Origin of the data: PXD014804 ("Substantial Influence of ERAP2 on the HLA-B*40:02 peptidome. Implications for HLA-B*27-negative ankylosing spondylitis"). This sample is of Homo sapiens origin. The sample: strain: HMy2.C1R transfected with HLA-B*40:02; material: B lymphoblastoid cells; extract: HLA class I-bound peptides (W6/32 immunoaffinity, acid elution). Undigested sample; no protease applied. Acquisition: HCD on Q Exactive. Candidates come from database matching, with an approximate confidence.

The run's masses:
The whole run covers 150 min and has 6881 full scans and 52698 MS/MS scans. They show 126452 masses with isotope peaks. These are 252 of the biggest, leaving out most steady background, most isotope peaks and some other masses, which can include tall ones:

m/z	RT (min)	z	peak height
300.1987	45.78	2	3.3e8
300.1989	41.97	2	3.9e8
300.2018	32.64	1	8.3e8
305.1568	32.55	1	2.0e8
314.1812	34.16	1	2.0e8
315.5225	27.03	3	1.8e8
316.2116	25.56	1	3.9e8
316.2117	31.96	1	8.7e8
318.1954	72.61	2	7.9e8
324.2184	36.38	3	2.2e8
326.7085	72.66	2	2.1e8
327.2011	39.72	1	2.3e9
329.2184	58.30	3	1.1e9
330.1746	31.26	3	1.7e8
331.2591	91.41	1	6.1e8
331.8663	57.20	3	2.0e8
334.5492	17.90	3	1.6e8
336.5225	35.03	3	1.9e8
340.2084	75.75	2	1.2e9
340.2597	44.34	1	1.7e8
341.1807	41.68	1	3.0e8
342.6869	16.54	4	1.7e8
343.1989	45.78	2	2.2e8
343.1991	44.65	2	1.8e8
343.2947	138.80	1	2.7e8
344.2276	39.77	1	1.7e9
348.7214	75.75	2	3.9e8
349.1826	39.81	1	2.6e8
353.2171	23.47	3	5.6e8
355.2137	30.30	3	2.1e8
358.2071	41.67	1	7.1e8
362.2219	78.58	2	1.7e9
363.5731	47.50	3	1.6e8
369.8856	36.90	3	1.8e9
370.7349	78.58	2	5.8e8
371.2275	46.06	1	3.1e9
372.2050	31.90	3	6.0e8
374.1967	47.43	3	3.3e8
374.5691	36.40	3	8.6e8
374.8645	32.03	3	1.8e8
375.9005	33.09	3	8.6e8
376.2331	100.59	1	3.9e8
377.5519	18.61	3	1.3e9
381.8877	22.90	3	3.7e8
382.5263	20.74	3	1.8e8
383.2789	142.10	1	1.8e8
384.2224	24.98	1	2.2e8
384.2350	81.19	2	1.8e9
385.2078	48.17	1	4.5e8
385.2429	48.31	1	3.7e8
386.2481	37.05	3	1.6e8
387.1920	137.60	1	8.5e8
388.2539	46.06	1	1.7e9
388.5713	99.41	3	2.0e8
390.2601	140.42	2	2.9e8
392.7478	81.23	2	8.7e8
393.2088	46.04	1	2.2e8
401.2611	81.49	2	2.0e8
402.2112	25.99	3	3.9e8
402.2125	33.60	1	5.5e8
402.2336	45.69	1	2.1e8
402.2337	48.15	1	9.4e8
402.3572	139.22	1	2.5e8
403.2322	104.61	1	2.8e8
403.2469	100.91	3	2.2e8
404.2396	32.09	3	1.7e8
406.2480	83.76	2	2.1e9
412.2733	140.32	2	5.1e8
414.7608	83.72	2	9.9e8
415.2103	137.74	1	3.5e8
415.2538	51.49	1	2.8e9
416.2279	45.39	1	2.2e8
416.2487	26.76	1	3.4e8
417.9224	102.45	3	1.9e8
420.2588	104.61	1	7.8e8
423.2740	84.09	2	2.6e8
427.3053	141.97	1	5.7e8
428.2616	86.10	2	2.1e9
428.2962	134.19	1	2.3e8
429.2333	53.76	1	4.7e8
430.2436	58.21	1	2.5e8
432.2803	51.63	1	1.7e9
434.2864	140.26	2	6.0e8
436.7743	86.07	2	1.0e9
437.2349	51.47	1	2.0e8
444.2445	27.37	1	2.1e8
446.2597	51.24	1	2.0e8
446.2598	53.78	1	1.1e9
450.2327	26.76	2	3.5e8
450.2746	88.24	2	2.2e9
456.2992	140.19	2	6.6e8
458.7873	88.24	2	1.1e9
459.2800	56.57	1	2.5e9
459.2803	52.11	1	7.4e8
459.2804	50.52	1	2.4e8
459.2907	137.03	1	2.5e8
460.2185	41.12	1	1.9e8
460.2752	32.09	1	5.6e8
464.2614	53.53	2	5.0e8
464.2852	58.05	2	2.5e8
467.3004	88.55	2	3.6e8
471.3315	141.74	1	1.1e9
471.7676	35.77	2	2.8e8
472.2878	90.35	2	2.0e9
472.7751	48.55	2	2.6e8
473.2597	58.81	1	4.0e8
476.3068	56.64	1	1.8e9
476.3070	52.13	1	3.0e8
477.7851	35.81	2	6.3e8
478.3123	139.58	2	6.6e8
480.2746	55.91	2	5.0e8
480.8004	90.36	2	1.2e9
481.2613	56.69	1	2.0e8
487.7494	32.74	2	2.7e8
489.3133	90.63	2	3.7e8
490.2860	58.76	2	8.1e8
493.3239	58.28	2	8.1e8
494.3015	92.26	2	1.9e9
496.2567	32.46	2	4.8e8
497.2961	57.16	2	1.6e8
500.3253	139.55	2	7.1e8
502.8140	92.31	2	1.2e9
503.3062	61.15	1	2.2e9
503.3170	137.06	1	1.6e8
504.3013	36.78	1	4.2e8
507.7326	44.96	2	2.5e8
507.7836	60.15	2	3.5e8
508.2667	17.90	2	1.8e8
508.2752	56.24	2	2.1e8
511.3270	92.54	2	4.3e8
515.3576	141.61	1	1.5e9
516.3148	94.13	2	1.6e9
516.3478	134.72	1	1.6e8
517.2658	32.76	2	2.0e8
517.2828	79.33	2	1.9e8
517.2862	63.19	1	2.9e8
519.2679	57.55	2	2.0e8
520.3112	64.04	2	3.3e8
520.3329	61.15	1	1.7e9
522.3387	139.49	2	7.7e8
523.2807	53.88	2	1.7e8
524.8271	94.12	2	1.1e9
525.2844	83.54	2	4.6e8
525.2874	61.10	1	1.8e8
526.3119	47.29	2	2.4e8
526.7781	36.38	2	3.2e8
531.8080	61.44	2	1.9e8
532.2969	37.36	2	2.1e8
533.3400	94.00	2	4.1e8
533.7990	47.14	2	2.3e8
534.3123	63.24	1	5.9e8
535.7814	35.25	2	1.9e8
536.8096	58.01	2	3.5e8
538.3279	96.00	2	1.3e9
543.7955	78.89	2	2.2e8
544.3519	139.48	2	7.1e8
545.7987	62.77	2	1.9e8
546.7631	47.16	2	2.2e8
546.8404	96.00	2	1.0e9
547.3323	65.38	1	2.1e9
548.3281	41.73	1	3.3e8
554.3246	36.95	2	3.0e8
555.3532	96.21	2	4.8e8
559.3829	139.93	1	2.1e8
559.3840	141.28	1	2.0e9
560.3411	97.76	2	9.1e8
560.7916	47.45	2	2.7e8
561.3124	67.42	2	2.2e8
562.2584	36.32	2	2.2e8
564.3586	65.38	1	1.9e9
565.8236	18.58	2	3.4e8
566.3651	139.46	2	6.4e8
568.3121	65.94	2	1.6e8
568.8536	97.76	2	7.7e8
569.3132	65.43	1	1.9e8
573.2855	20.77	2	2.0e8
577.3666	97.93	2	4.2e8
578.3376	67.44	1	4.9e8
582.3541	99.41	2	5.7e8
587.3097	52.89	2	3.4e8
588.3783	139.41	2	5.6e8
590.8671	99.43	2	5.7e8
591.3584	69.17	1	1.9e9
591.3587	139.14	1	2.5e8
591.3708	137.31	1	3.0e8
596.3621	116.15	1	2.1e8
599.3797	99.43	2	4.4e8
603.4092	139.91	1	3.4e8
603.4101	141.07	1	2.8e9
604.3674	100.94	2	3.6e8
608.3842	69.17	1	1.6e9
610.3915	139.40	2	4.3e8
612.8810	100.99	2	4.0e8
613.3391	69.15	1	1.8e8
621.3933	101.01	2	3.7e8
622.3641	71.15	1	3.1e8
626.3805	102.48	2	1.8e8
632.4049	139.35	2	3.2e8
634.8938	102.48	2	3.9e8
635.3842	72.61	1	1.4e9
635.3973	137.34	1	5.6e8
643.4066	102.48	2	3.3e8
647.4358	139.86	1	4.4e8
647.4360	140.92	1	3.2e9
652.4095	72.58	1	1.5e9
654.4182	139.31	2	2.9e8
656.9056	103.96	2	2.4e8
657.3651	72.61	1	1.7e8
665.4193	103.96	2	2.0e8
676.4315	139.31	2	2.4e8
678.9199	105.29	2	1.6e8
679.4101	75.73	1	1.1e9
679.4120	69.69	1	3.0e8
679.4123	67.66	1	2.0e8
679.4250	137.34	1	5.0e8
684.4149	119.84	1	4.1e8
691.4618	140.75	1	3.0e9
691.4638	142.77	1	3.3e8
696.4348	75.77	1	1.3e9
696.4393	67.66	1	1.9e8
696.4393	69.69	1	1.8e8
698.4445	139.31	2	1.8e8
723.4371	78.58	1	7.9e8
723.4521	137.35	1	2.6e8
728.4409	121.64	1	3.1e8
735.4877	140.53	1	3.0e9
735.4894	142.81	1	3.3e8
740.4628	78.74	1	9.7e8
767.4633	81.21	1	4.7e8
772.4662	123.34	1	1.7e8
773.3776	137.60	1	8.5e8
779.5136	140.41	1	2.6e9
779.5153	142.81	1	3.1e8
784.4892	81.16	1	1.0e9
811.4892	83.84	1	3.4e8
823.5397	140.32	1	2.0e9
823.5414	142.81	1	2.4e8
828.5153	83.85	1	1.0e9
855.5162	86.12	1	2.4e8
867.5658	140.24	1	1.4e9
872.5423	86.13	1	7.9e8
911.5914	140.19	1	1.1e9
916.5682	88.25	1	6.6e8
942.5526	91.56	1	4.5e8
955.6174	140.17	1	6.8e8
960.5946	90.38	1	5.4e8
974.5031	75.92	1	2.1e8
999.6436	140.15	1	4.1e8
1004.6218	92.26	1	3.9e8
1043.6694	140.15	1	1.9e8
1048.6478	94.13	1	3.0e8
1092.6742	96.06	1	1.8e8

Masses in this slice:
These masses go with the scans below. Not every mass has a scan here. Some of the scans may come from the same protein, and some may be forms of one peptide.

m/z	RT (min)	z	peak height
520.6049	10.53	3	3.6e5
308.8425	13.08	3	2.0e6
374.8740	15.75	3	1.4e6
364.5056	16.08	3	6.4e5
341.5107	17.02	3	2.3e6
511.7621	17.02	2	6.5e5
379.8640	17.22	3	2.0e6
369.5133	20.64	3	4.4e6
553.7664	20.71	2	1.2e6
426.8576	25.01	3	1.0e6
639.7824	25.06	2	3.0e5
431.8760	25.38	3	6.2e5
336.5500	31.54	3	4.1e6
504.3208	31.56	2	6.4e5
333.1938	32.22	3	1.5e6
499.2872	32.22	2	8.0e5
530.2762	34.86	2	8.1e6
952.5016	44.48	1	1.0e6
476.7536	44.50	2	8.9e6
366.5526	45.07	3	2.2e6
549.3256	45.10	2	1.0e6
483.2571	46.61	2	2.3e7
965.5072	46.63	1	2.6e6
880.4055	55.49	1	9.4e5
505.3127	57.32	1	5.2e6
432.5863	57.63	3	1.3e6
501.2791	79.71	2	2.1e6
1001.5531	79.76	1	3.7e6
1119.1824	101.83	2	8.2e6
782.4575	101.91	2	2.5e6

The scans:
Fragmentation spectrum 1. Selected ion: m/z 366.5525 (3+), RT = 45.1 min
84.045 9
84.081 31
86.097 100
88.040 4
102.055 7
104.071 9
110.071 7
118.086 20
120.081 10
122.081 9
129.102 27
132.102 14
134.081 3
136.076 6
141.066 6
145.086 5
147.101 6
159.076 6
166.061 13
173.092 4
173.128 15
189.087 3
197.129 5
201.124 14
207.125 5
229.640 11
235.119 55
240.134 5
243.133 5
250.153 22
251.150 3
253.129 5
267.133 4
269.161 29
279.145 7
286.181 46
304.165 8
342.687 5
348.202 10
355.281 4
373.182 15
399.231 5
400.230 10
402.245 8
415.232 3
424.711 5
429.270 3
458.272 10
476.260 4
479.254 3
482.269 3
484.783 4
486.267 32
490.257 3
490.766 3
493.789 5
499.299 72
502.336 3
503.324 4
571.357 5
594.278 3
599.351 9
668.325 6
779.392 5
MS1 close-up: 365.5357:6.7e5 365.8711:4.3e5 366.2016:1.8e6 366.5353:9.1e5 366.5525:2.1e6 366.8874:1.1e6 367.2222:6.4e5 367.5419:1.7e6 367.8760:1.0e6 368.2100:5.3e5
Fragment ions:
84.045,Imm-E-18
86.097,Imm-L/I
102.055,Imm-E
118.086,y(1)
189.087,a(2)
250.153,y(4)(2+)
373.182,b(3)
402.245,y(3)
458.272,a(4)
482.269,y(4)-17
486.267,b(4)
499.299,y(4)
571.357,a(5)
599.351,b(5)
Possible sequences:
1. SERLIPQRV (99%)

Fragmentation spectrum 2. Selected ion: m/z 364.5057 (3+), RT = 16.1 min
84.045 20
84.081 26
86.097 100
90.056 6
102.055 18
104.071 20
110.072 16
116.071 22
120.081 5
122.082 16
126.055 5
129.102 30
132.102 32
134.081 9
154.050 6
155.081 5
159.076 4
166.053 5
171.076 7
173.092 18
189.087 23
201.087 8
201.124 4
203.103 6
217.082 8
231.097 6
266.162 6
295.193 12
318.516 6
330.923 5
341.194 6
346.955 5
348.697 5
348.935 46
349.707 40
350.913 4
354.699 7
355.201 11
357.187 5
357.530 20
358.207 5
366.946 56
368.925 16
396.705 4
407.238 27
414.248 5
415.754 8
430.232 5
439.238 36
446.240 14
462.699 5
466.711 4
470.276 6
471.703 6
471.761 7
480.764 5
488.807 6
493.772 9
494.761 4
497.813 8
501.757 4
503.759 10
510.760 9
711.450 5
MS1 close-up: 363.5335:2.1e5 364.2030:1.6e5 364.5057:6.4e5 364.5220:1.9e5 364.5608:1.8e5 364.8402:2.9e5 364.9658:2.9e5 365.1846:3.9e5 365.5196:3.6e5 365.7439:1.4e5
Fragment ions:
84.045,Imm-E-18
84.081,Imm-K-17
86.097,Imm-L/I
102.055,Imm-E
110.072,Imm-H
132.102,y(1)
203.103,a(2)
231.097,b(2)
471.703,b(8)-18(2+)
Possible sequences:
1. TEHM(+15.99)KESTL (70%)
2. other (30%)

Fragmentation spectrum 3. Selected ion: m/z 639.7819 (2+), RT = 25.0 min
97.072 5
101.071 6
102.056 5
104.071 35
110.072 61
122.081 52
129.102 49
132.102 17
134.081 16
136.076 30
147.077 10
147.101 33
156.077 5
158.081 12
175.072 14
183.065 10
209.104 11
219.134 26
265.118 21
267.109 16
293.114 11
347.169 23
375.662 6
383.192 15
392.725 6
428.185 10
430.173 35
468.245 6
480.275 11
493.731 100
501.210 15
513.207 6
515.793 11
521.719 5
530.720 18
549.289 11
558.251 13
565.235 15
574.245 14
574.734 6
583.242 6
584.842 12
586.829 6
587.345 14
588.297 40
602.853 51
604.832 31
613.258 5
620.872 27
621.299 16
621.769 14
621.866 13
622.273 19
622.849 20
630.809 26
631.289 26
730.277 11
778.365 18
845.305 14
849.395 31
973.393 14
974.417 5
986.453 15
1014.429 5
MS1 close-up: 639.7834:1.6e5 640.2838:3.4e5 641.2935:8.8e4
Fragment ions:
102.056,Imm-E
110.072,Imm-H
132.102,y(1)
136.076,Imm-Y
147.077,int SS-28
175.072,int SS
209.104,int HA
219.134,y(2)
265.118,a(2)
267.109,int EH
293.114,b(2)
430.173,b(3)
493.731,y(9)(2+)
501.210,b(4)
521.719,b(9)-18(2+)
530.720,b(9)(2+)
549.289,y(5)
558.251,y(10)(2+)
565.235,b(10)-18(2+)
730.277,b(6)
778.365,y(7)
845.305,b(7)
849.395,y(8)
973.393,b(8)
986.453,y(9)
Possible sequences:
1. YEHANDDKSSL (99%)

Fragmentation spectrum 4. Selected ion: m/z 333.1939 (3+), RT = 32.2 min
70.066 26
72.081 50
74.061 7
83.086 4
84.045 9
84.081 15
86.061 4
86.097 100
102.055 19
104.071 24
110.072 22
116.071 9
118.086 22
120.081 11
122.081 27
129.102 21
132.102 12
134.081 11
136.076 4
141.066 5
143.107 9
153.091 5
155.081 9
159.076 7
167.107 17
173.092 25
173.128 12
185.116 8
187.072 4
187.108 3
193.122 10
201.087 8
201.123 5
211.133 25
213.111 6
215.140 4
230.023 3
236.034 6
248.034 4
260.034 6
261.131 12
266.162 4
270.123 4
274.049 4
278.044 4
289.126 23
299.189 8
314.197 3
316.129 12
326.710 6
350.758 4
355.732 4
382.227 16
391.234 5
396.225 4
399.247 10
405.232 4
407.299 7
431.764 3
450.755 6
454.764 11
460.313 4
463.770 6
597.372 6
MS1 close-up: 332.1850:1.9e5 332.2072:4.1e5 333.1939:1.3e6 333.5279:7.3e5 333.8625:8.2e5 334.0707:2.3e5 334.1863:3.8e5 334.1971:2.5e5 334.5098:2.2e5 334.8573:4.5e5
Fragment ions:
72.081,Imm-V
74.061,Imm-T
84.045,Imm-E-18
84.081,Imm-K-17
86.097,Imm-L/I
102.055,Imm-E
110.072,Imm-H
118.086,y(1)
173.092,a(2)
201.087,b(2)
299.189,y(5)(2+)
355.732,y(6)(2+)
399.247,y(7)(2+)
454.764,y(8)-18(2+)
460.313,y(4)
463.770,y(8)(2+)
597.372,y(5)
Possible sequences:
1. AESLHKTIV (99%)

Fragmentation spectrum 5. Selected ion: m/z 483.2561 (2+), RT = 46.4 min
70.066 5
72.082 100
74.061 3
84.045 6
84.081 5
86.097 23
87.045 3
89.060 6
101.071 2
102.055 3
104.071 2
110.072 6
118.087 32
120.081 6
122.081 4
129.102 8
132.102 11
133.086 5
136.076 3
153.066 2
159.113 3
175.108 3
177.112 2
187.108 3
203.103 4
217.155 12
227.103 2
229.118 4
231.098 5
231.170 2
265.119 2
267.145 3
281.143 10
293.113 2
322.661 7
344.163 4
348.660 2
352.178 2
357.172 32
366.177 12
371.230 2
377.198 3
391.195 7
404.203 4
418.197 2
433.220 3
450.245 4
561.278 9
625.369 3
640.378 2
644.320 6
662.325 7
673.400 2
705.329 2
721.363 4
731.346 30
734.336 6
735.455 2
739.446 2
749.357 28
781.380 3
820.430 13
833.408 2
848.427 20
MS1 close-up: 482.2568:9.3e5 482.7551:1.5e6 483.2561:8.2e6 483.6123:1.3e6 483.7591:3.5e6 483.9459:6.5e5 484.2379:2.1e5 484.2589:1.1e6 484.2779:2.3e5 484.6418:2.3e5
Fragment ions:
72.082,Imm-V
74.061,Imm-T
84.045,Imm-E-18
101.071,Imm-Q
102.055,Imm-E
118.087,y(1)
120.081,Imm-F
159.113,int SV-28
187.108,int SV
217.155,y(2)
281.143,b(4)(2+)
322.661,b(5)-18(2+)
366.177,b(6)-18(2+)
433.220,b(3)
561.278,b(4)
644.320,b(5)-18
662.325,b(5)
721.363,a(6)
731.346,b(6)-18
749.357,b(6)
820.430,a(7)
848.427,b(7)
Possible sequences:
1. REFQTSVV (95%)

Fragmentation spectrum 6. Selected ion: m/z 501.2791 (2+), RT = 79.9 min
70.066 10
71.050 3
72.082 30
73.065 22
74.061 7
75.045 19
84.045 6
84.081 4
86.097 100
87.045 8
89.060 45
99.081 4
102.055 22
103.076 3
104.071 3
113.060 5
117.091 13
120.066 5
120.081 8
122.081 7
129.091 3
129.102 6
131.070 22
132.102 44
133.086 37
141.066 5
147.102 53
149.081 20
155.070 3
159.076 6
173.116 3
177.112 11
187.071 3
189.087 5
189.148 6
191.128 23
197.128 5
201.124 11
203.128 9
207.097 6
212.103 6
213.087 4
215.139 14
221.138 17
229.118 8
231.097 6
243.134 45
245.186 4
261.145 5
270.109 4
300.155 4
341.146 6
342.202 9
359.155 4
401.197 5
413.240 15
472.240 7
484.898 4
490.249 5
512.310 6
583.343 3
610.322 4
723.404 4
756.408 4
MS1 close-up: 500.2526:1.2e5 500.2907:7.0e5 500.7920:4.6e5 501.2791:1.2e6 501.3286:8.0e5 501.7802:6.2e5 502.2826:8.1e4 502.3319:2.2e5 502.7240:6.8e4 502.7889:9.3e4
Fragment ions:
72.082,Imm-V
74.061,Imm-T
84.045,Imm-E-18
86.097,Imm-L/I
102.055,Imm-E
132.102,y(1)
215.139,a(2)
243.134,b(2)
261.145,y(2)
300.155,int EVA
342.202,b(3)
359.155,int AGTE
413.240,b(4)
472.240,y(5)-18
490.249,y(5)
512.310,b(5)
583.343,b(6)
723.404,b(8)-18
Possible sequences:
1. LEVAVAGTEL (99%)

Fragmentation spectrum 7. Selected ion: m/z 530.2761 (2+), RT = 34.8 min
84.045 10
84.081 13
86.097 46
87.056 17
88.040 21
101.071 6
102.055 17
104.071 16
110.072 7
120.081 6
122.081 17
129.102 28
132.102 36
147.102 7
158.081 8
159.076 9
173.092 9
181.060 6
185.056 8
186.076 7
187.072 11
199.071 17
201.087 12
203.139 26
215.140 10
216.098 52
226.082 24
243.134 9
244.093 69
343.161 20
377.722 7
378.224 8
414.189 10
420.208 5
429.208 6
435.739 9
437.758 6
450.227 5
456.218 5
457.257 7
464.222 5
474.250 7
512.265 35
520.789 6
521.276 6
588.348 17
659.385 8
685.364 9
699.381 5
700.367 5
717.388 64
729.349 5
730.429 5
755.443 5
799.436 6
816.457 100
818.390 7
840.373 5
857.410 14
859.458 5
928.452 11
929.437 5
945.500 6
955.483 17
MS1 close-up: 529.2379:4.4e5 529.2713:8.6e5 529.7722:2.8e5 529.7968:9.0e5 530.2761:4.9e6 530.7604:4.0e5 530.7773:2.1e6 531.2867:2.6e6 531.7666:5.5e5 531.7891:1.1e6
Fragment ions:
84.045,Imm-E-18
86.097,Imm-L/I
87.056,a(1)
101.071,Imm-Q
102.055,Imm-E
132.102,y(1)
203.139,y(2)
216.098,a(2)
226.082,b(2)-18
244.093,b(2)
343.161,b(3)
420.208,b(7)-18(2+)
429.208,b(7)(2+)
456.218,b(8)-17(2+)
588.348,y(5)
699.381,y(6)-18
700.367,y(6)-17
717.388,y(6)
729.349,b(6)
799.436,y(7)-17
816.457,y(7)
857.410,b(7)
928.452,b(8)
945.500,y(8)
Possible sequences:
1. NEVERTQAL (99%)

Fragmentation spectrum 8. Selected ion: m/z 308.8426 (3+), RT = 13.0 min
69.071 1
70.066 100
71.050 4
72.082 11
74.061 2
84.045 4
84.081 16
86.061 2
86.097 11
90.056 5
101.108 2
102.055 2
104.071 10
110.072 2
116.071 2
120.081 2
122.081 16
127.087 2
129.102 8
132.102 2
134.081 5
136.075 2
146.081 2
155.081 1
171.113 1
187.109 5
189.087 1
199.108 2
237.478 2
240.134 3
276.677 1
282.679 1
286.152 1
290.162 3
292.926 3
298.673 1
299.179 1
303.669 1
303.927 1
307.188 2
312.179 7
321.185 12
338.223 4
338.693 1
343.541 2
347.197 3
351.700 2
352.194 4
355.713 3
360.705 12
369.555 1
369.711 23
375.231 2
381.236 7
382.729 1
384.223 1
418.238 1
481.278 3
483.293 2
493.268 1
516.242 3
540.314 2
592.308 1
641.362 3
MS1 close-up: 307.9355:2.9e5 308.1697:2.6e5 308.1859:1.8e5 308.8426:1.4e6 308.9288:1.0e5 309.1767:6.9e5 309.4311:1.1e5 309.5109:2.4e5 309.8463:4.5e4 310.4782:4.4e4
Fragment ions:
70.066,Imm-P
74.061,Imm-T
84.045,Imm-E-18
84.081,Imm-K-17
90.056,y(1)
101.108,a(1)
102.055,Imm-E
127.087,int GP-28
155.081,int GP
171.113,int PT-28
187.109,y(2)
199.108,int PT
240.134,b(2)-18
312.179,b(6)-18(2+)
321.185,b(6)(2+)
360.705,b(7)-18(2+)
369.711,b(7)(2+)
384.223,int KPTG
418.238,b(8)(2+)
483.293,b(4)
641.362,b(6)
Possible sequences:
1. KEKPTGPPA (65%)
2. other (35%)

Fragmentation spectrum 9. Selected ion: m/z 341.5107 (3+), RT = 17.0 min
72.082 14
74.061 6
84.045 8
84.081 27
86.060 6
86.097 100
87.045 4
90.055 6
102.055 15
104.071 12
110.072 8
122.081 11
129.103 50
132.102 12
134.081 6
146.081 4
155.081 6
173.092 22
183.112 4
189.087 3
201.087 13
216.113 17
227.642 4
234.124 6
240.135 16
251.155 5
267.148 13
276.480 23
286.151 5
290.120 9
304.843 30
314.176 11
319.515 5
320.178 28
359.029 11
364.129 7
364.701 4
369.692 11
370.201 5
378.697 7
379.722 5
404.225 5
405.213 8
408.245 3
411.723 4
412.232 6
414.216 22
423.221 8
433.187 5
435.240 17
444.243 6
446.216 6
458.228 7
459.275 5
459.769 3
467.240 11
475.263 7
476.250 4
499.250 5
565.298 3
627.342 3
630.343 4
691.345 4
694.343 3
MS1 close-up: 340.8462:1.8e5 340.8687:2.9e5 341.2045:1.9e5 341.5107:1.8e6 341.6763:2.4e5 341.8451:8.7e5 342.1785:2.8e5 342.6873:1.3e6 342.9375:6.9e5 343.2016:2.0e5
Fragment ions:
74.061,Imm-T
84.045,Imm-E-18
84.081,Imm-K-17
86.097,Imm-L/I
102.055,Imm-E
132.102,y(1)
173.092,a(2)
201.087,b(2)
320.178,prec-64(3+)
379.722,y(7)-64(2+)
411.723,y(7)(2+)
444.243,y(8)-64(2+)
446.216,b(8)(2+)
458.228,b(4)
467.240,y(8)-18(2+)
476.250,y(8)(2+)
565.298,y(5)
630.343,y(6)-64
694.343,y(6)
Possible sequences:
1. AEKEGKTM(+15.99)L (99%)

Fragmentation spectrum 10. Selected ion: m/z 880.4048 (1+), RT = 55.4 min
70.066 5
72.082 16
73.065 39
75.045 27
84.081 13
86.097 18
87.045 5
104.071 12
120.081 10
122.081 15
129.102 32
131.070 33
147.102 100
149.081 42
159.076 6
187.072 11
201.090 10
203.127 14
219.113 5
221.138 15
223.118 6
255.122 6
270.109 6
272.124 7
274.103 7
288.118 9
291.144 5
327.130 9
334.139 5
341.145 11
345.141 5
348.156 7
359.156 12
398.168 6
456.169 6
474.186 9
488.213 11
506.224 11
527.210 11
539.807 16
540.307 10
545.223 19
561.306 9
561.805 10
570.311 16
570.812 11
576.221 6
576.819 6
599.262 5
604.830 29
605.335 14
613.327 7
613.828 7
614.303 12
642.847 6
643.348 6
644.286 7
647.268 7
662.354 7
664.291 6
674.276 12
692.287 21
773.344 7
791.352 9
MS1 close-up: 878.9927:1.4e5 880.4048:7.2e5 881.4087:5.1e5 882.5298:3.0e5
Fragment ions:
72.082,Imm-V
120.081,Imm-F
159.076,a(2)
187.072,b(2)
274.103,b(3)
327.130,b(4)-18
345.141,b(4)
456.169,b(5)-18
474.186,b(5)
527.210,b(6)-18
545.223,b(6)
664.291,a(7)
674.276,b(7)-18
692.287,b(7)
773.344,b(8)-18
791.352,b(8)
Possible sequences:
1. GESAEAFVA (90%)

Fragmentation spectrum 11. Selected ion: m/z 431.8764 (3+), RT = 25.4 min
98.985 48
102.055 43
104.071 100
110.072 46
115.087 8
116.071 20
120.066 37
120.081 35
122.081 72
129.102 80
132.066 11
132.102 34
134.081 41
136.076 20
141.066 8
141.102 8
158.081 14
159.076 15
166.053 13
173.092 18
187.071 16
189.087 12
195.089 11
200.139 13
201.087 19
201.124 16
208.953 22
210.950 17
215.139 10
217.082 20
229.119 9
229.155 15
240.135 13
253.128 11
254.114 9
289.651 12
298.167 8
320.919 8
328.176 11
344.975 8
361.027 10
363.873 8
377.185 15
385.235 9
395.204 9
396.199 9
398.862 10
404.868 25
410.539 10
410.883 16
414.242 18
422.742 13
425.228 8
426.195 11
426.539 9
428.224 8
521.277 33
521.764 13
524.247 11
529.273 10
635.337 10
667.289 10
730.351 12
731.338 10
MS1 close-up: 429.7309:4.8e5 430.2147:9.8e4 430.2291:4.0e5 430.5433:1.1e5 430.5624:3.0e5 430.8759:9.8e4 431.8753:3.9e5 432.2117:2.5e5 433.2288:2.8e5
Fragment ions:
102.055,y(1)-18
110.072,Imm-H
120.066,y(1)
120.081,Imm-F
240.135,b(2)-18
254.114,b(4)-17(2+)
377.185,y(6)-17(2+)
395.204,b(3)
426.195,prec-17(3+)
524.247,b(4)
Possible sequences:
1. KEHEVEKM(+15.99)FT (90%)

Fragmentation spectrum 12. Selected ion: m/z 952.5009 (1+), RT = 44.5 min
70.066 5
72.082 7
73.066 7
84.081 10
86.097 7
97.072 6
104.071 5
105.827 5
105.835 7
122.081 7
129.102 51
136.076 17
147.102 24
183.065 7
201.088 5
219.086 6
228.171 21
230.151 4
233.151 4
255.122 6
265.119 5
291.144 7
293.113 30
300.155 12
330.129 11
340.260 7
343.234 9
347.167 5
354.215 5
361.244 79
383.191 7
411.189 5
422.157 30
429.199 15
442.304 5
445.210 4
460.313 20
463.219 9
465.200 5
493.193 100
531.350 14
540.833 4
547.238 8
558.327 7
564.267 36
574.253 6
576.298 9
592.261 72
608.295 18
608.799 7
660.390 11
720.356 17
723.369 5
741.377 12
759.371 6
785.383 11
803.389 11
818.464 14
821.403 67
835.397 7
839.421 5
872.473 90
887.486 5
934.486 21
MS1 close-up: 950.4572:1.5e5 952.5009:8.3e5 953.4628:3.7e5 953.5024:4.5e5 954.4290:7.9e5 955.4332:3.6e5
Fragment ions:
72.082,Imm-V
84.081,Imm-K-17
86.097,Imm-L/I
136.076,Imm-Y
201.088,int EA
228.171,int VK
230.151,int KT
233.151,y(2)
265.119,a(2)
293.113,b(2)
300.155,int EAV
330.129,int EEA
343.234,y(3)-18
361.244,y(3)
422.157,b(3)
429.199,int EEAV
442.304,y(4)-18
460.313,y(4)
465.200,a(4)
493.193,b(4)
531.350,y(5)
564.267,a(5)
574.253,b(5)-18
592.261,b(5)
660.390,y(6)
720.356,b(6)
803.389,b(7)-18
821.403,b(7)
934.486,prec-18
Possible sequences:
1. YEEAVKTL (99%)

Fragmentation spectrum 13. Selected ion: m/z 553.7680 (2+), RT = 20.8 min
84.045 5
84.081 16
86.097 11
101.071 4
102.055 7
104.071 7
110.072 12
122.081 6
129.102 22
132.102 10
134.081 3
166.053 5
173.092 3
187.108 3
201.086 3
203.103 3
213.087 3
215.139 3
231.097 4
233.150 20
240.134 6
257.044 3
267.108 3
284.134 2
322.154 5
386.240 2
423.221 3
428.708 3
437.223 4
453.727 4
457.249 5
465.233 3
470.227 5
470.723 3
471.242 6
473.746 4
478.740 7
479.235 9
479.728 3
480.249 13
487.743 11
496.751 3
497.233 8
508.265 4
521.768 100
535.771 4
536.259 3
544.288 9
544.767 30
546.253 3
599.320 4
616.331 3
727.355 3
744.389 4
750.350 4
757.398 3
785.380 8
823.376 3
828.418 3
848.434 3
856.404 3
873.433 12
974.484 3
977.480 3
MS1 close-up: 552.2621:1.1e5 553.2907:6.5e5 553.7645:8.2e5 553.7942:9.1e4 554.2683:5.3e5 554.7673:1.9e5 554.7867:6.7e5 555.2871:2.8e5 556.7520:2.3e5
Fragment ions:
84.045,Imm-E-18
86.097,Imm-L/I
102.055,Imm-E
166.053,y(1)
173.092,a(2)
201.086,b(2)
322.154,y(2)
453.727,y(7)(2+)
471.242,b(8)(2+)
521.768,prec-64(2+)
544.767,prec-18(2+)
599.320,b(5)
750.350,y(6)
785.380,b(7)
Possible sequences:
1. AERLEADRM(+15.99) (98%)
Looks chimeric with: KEKTEQETL, charge 2, m/z 553.29; its peaks: y(1) 132.102, y(2) 233.150, b(3) 386.240, b(5) 616.331, b(6) 744.389, y(7) 848.434, b(7) 873.433, b(8) 974.484, y(8) 977.480

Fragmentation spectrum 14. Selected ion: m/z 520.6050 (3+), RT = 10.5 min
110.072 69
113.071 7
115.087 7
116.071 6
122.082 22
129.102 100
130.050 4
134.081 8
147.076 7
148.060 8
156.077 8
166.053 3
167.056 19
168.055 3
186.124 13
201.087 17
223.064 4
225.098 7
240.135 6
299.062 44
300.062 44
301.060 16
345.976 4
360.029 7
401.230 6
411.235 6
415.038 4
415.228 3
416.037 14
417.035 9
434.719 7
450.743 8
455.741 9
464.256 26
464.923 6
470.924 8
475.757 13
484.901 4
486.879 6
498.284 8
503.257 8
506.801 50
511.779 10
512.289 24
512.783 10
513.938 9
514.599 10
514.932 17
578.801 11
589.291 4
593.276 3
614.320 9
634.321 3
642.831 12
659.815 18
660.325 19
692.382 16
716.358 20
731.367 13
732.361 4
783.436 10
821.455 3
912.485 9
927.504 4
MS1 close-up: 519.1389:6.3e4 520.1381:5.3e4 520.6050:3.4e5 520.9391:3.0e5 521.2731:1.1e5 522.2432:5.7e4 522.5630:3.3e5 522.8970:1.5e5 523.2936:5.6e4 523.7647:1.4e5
Fragment ions:
110.072,Imm-H
130.050,y(1)-18
148.060,y(1)
415.228,b(8)(2+)
434.719,y(9)(2+)
450.743,b(9)(2+)
514.599,prec-18(3+)
514.932,prec-17(3+)
578.801,b(12)(2+)
589.291,y(6)
614.320,b(13)(2+)
634.321,b(14)-17(2+)
642.831,b(14)(2+)
659.815,y(14)(2+)
660.325,y(7)
692.382,b(7)
716.358,y(15)(2+)
731.367,y(8)
Possible sequences:
1. KLGQGAHHAAGQAGKE (99%)

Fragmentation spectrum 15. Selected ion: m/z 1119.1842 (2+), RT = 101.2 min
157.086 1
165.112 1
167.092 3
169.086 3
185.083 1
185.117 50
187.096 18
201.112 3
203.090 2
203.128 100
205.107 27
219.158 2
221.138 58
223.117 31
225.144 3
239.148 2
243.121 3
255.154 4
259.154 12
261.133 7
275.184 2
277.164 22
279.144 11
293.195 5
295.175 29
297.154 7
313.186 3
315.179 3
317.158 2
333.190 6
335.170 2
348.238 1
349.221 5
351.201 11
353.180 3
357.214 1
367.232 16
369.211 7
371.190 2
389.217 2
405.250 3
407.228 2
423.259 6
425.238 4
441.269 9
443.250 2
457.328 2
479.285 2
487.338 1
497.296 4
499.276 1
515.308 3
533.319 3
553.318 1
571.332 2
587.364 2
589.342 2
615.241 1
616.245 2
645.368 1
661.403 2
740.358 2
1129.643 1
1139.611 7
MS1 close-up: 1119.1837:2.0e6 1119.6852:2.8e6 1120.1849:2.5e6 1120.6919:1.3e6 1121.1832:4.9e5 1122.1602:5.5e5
Fragment ions: no ion series assigned
Possible sequences: not identified

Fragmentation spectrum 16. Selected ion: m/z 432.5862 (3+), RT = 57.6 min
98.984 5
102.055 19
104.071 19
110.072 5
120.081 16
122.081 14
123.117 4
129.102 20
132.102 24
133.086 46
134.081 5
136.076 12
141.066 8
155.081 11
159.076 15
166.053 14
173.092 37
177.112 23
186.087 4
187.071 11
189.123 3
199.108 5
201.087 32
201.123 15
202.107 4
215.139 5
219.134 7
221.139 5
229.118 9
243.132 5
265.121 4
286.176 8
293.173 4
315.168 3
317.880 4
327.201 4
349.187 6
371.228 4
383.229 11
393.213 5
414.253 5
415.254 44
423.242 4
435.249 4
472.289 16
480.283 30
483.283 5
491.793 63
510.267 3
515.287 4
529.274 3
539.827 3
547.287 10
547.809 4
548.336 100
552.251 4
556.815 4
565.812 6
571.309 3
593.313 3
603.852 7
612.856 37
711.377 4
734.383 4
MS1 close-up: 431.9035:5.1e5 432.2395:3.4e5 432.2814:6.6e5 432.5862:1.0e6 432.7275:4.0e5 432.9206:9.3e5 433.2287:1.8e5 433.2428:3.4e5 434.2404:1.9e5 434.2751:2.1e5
Fragment ions:
102.055,Imm-E
132.102,y(1)
173.092,a(2)
201.087,b(2)
201.123,y(2)-18
215.139,int EL-28
219.134,y(2)
243.132,int EL
286.176,a(3)
393.213,b(4)-18
472.289,y(4)
483.283,y(9)-17(2+)
491.793,y(9)(2+)
539.827,y(10)-17(2+)
548.336,y(10)(2+)
603.852,y(11)-18(2+)
612.856,y(11)(2+)
711.377,b(7)
Possible sequences:
1. AELPRGSIPRSL (99%)

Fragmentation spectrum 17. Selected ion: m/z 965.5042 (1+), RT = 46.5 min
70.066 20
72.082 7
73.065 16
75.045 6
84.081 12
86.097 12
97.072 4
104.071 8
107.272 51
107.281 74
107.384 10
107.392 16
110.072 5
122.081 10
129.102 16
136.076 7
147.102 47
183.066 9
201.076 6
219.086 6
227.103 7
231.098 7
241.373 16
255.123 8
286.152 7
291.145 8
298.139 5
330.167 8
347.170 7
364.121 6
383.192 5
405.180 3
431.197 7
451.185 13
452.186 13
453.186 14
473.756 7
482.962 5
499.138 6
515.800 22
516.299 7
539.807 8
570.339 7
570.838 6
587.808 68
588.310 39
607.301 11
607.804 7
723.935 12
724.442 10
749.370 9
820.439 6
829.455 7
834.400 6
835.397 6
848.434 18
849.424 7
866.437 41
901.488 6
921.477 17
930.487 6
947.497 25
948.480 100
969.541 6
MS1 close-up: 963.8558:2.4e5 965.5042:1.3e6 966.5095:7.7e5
Fragment ions:
72.082,Imm-V
84.081,Imm-K-17
136.076,Imm-Y
570.339,b(5)
848.434,b(7)
849.424,y(7)-17
866.437,y(7)
947.497,prec-18
948.480,prec-17
Possible sequences:
1. VKERGDYV (85%)
2. other (15%)

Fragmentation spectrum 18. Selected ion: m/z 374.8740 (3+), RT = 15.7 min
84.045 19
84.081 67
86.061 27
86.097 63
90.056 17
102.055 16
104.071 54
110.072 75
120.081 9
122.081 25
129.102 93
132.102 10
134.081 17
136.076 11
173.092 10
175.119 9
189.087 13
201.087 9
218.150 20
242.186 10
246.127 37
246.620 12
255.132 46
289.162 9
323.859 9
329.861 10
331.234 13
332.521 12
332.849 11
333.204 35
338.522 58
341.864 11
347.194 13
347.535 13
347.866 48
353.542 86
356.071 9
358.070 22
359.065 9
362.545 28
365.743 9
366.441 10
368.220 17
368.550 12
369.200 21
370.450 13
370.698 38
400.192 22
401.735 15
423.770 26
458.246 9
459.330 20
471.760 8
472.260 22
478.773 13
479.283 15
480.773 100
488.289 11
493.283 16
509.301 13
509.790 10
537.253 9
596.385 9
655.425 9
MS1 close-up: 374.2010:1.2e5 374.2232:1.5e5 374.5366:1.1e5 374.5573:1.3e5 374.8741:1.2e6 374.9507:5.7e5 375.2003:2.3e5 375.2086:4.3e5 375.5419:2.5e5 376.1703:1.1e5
Fragment ions:
84.045,Imm-E-18
84.081,Imm-K-17
86.097,Imm-L/I
90.056,y(1)
102.055,Imm-E
110.072,Imm-H
218.150,y(2)
331.234,y(3)
353.542,prec-64(3+)
369.200,prec-17(3+)
423.770,y(7)(2+)
459.330,y(4)
479.283,y(8)-18(2+)
488.289,y(8)(2+)
596.385,y(5)
Possible sequences:
1. M(+15.99)EHIHKLKA (99%)

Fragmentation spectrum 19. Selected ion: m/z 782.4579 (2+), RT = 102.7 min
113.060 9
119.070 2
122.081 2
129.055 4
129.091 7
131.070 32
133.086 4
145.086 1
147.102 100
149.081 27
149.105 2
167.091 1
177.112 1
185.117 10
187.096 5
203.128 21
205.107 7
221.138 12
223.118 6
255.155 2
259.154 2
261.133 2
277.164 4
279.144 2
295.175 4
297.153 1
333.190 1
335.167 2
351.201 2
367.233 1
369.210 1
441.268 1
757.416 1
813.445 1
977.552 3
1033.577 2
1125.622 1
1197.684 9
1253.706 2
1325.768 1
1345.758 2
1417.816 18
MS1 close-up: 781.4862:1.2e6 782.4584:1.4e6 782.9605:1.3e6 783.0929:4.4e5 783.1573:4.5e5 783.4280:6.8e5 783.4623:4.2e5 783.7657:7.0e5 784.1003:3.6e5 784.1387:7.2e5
Fragment ions: no ion series assigned
Possible sequences: no peptide assigned

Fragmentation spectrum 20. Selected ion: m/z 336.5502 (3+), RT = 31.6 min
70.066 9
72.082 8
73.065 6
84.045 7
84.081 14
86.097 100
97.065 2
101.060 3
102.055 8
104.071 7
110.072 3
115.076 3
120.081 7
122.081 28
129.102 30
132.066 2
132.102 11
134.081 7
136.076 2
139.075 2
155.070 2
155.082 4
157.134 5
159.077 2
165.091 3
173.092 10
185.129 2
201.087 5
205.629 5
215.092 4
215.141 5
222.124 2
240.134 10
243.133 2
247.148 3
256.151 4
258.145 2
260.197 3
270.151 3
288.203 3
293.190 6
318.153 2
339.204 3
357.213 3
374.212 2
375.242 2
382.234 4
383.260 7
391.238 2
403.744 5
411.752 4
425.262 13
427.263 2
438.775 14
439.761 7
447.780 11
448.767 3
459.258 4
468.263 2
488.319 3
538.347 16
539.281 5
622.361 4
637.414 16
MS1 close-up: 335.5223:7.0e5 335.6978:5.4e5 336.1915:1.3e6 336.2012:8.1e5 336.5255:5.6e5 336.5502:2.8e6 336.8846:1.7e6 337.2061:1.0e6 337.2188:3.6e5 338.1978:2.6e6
Fragment ions:
72.082,Imm-V
84.045,Imm-E-18
84.081,Imm-K-17
86.097,Imm-L/I
102.055,Imm-E
110.072,Imm-H
132.102,y(1)
215.141,a(2)
240.134,int EK-18
243.133,b(2)
258.145,int EK
288.203,y(2)
339.204,int EKV-18
357.213,int EKV
383.260,y(6)(2+)
425.262,y(3)
438.775,b(7)(2+)
447.780,y(7)(2+)
538.347,y(4)
637.414,y(5)
Possible sequences:
1. IEKVIHRL (99%)

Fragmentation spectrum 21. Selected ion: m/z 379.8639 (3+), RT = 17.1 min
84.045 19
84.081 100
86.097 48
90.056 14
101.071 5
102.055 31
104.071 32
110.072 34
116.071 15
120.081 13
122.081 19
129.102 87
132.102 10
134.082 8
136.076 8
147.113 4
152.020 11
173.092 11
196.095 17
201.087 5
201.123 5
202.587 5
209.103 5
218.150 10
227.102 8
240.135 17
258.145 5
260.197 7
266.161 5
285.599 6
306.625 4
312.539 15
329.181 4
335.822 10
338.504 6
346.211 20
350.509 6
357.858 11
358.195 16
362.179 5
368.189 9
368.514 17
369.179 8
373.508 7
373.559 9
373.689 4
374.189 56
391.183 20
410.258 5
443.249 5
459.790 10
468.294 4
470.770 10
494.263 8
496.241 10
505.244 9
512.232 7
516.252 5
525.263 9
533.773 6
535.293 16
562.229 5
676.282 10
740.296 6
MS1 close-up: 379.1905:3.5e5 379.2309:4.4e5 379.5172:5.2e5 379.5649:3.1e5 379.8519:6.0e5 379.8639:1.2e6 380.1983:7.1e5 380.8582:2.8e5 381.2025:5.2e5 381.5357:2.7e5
Fragment ions:
84.045,Imm-E-18
84.081,Imm-K-17
90.056,y(1)
102.055,Imm-E
120.081,Imm-F
201.123,y(2)-17
218.150,y(2)
240.135,b(2)-18
258.145,b(2)
329.181,y(3)-18
374.189,prec-17(3+)
494.263,y(4)
496.241,y(8)-18(2+)
505.244,y(8)(2+)
516.252,b(8)-17(2+)
Possible sequences:
1. KEKEEFEKA (99%)

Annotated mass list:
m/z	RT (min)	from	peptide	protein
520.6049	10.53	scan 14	KLGQGAHHAAGQAGKE	SBSN
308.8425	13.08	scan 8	KEKPTGPPA (uncertain)	AIF1, if the peptide is right
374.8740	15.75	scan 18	M(+15.99)EHIHKLKA	RPL19
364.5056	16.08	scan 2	TEHM(+15.99)KESTL (uncertain)	KPNB1, if the peptide is right
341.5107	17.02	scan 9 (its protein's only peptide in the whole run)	AEKEGKTM(+15.99)L	ZNF654 (rests on one peptide)
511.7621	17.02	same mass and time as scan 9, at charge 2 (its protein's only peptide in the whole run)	AEKEGKTM(+15.99)L	ZNF654 (rests on one peptide)
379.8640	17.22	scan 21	KEKEEFEKA	UTP6
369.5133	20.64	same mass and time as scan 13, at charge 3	AERLEADRM(+15.99)	EZR
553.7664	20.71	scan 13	AERLEADRM(+15.99)	EZR
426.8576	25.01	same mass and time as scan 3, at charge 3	YEHANDDKSSL	PDXDC1
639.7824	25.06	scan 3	YEHANDDKSSL	PDXDC1
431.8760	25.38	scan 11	KEHEVEKM(+15.99)FT	VPS33A
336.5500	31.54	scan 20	IEKVIHRL	MCM6
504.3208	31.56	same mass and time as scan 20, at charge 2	IEKVIHRL	MCM6
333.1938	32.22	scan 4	AESLHKTIV	NF1
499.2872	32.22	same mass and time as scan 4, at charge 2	AESLHKTIV	NF1
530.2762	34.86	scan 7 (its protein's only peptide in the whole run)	NEVERTQAL	RICTOR (rests on one peptide)
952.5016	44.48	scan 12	YEEAVKTL	UTP6
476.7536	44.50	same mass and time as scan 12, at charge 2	YEEAVKTL	UTP6
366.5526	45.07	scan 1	SERLIPQRV	EZR
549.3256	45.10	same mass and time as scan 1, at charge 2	SERLIPQRV	EZR
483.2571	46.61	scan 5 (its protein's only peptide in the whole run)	REFQTSVV	ATP5MC1 (rests on one peptide)
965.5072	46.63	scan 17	VKERGDYV	-
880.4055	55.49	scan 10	GESAEAFVA	UTP6
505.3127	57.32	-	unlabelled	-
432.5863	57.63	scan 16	AELPRGSIPRSL	MCM6
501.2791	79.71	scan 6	LEVAVAGTEL	UTP6
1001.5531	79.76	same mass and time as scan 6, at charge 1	LEVAVAGTEL	UTP6
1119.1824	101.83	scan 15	unlabelled	-
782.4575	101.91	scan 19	unlabelled	-

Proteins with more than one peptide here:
- Scans 1 and 13: 2 peptides of Ezrin (EZR, P15311). These scans cover residues 149-157 and 386-394 of its 586 residues.
- Scans 6, 10, 12 and 21: 4 peptides of U3 small nucleolar RNA-associated protein 6 homolog (UTP6, Q9NYH9). These scans cover residues 195-203, 313-320, 389-398 and 579-587 of its 597 residues.
- Scans 16 and 20: 2 peptides of DNA replication licensing factor MCM6 (MCM6, Q14566). These scans cover residues 213-224 and 773-780 of its 821 residues.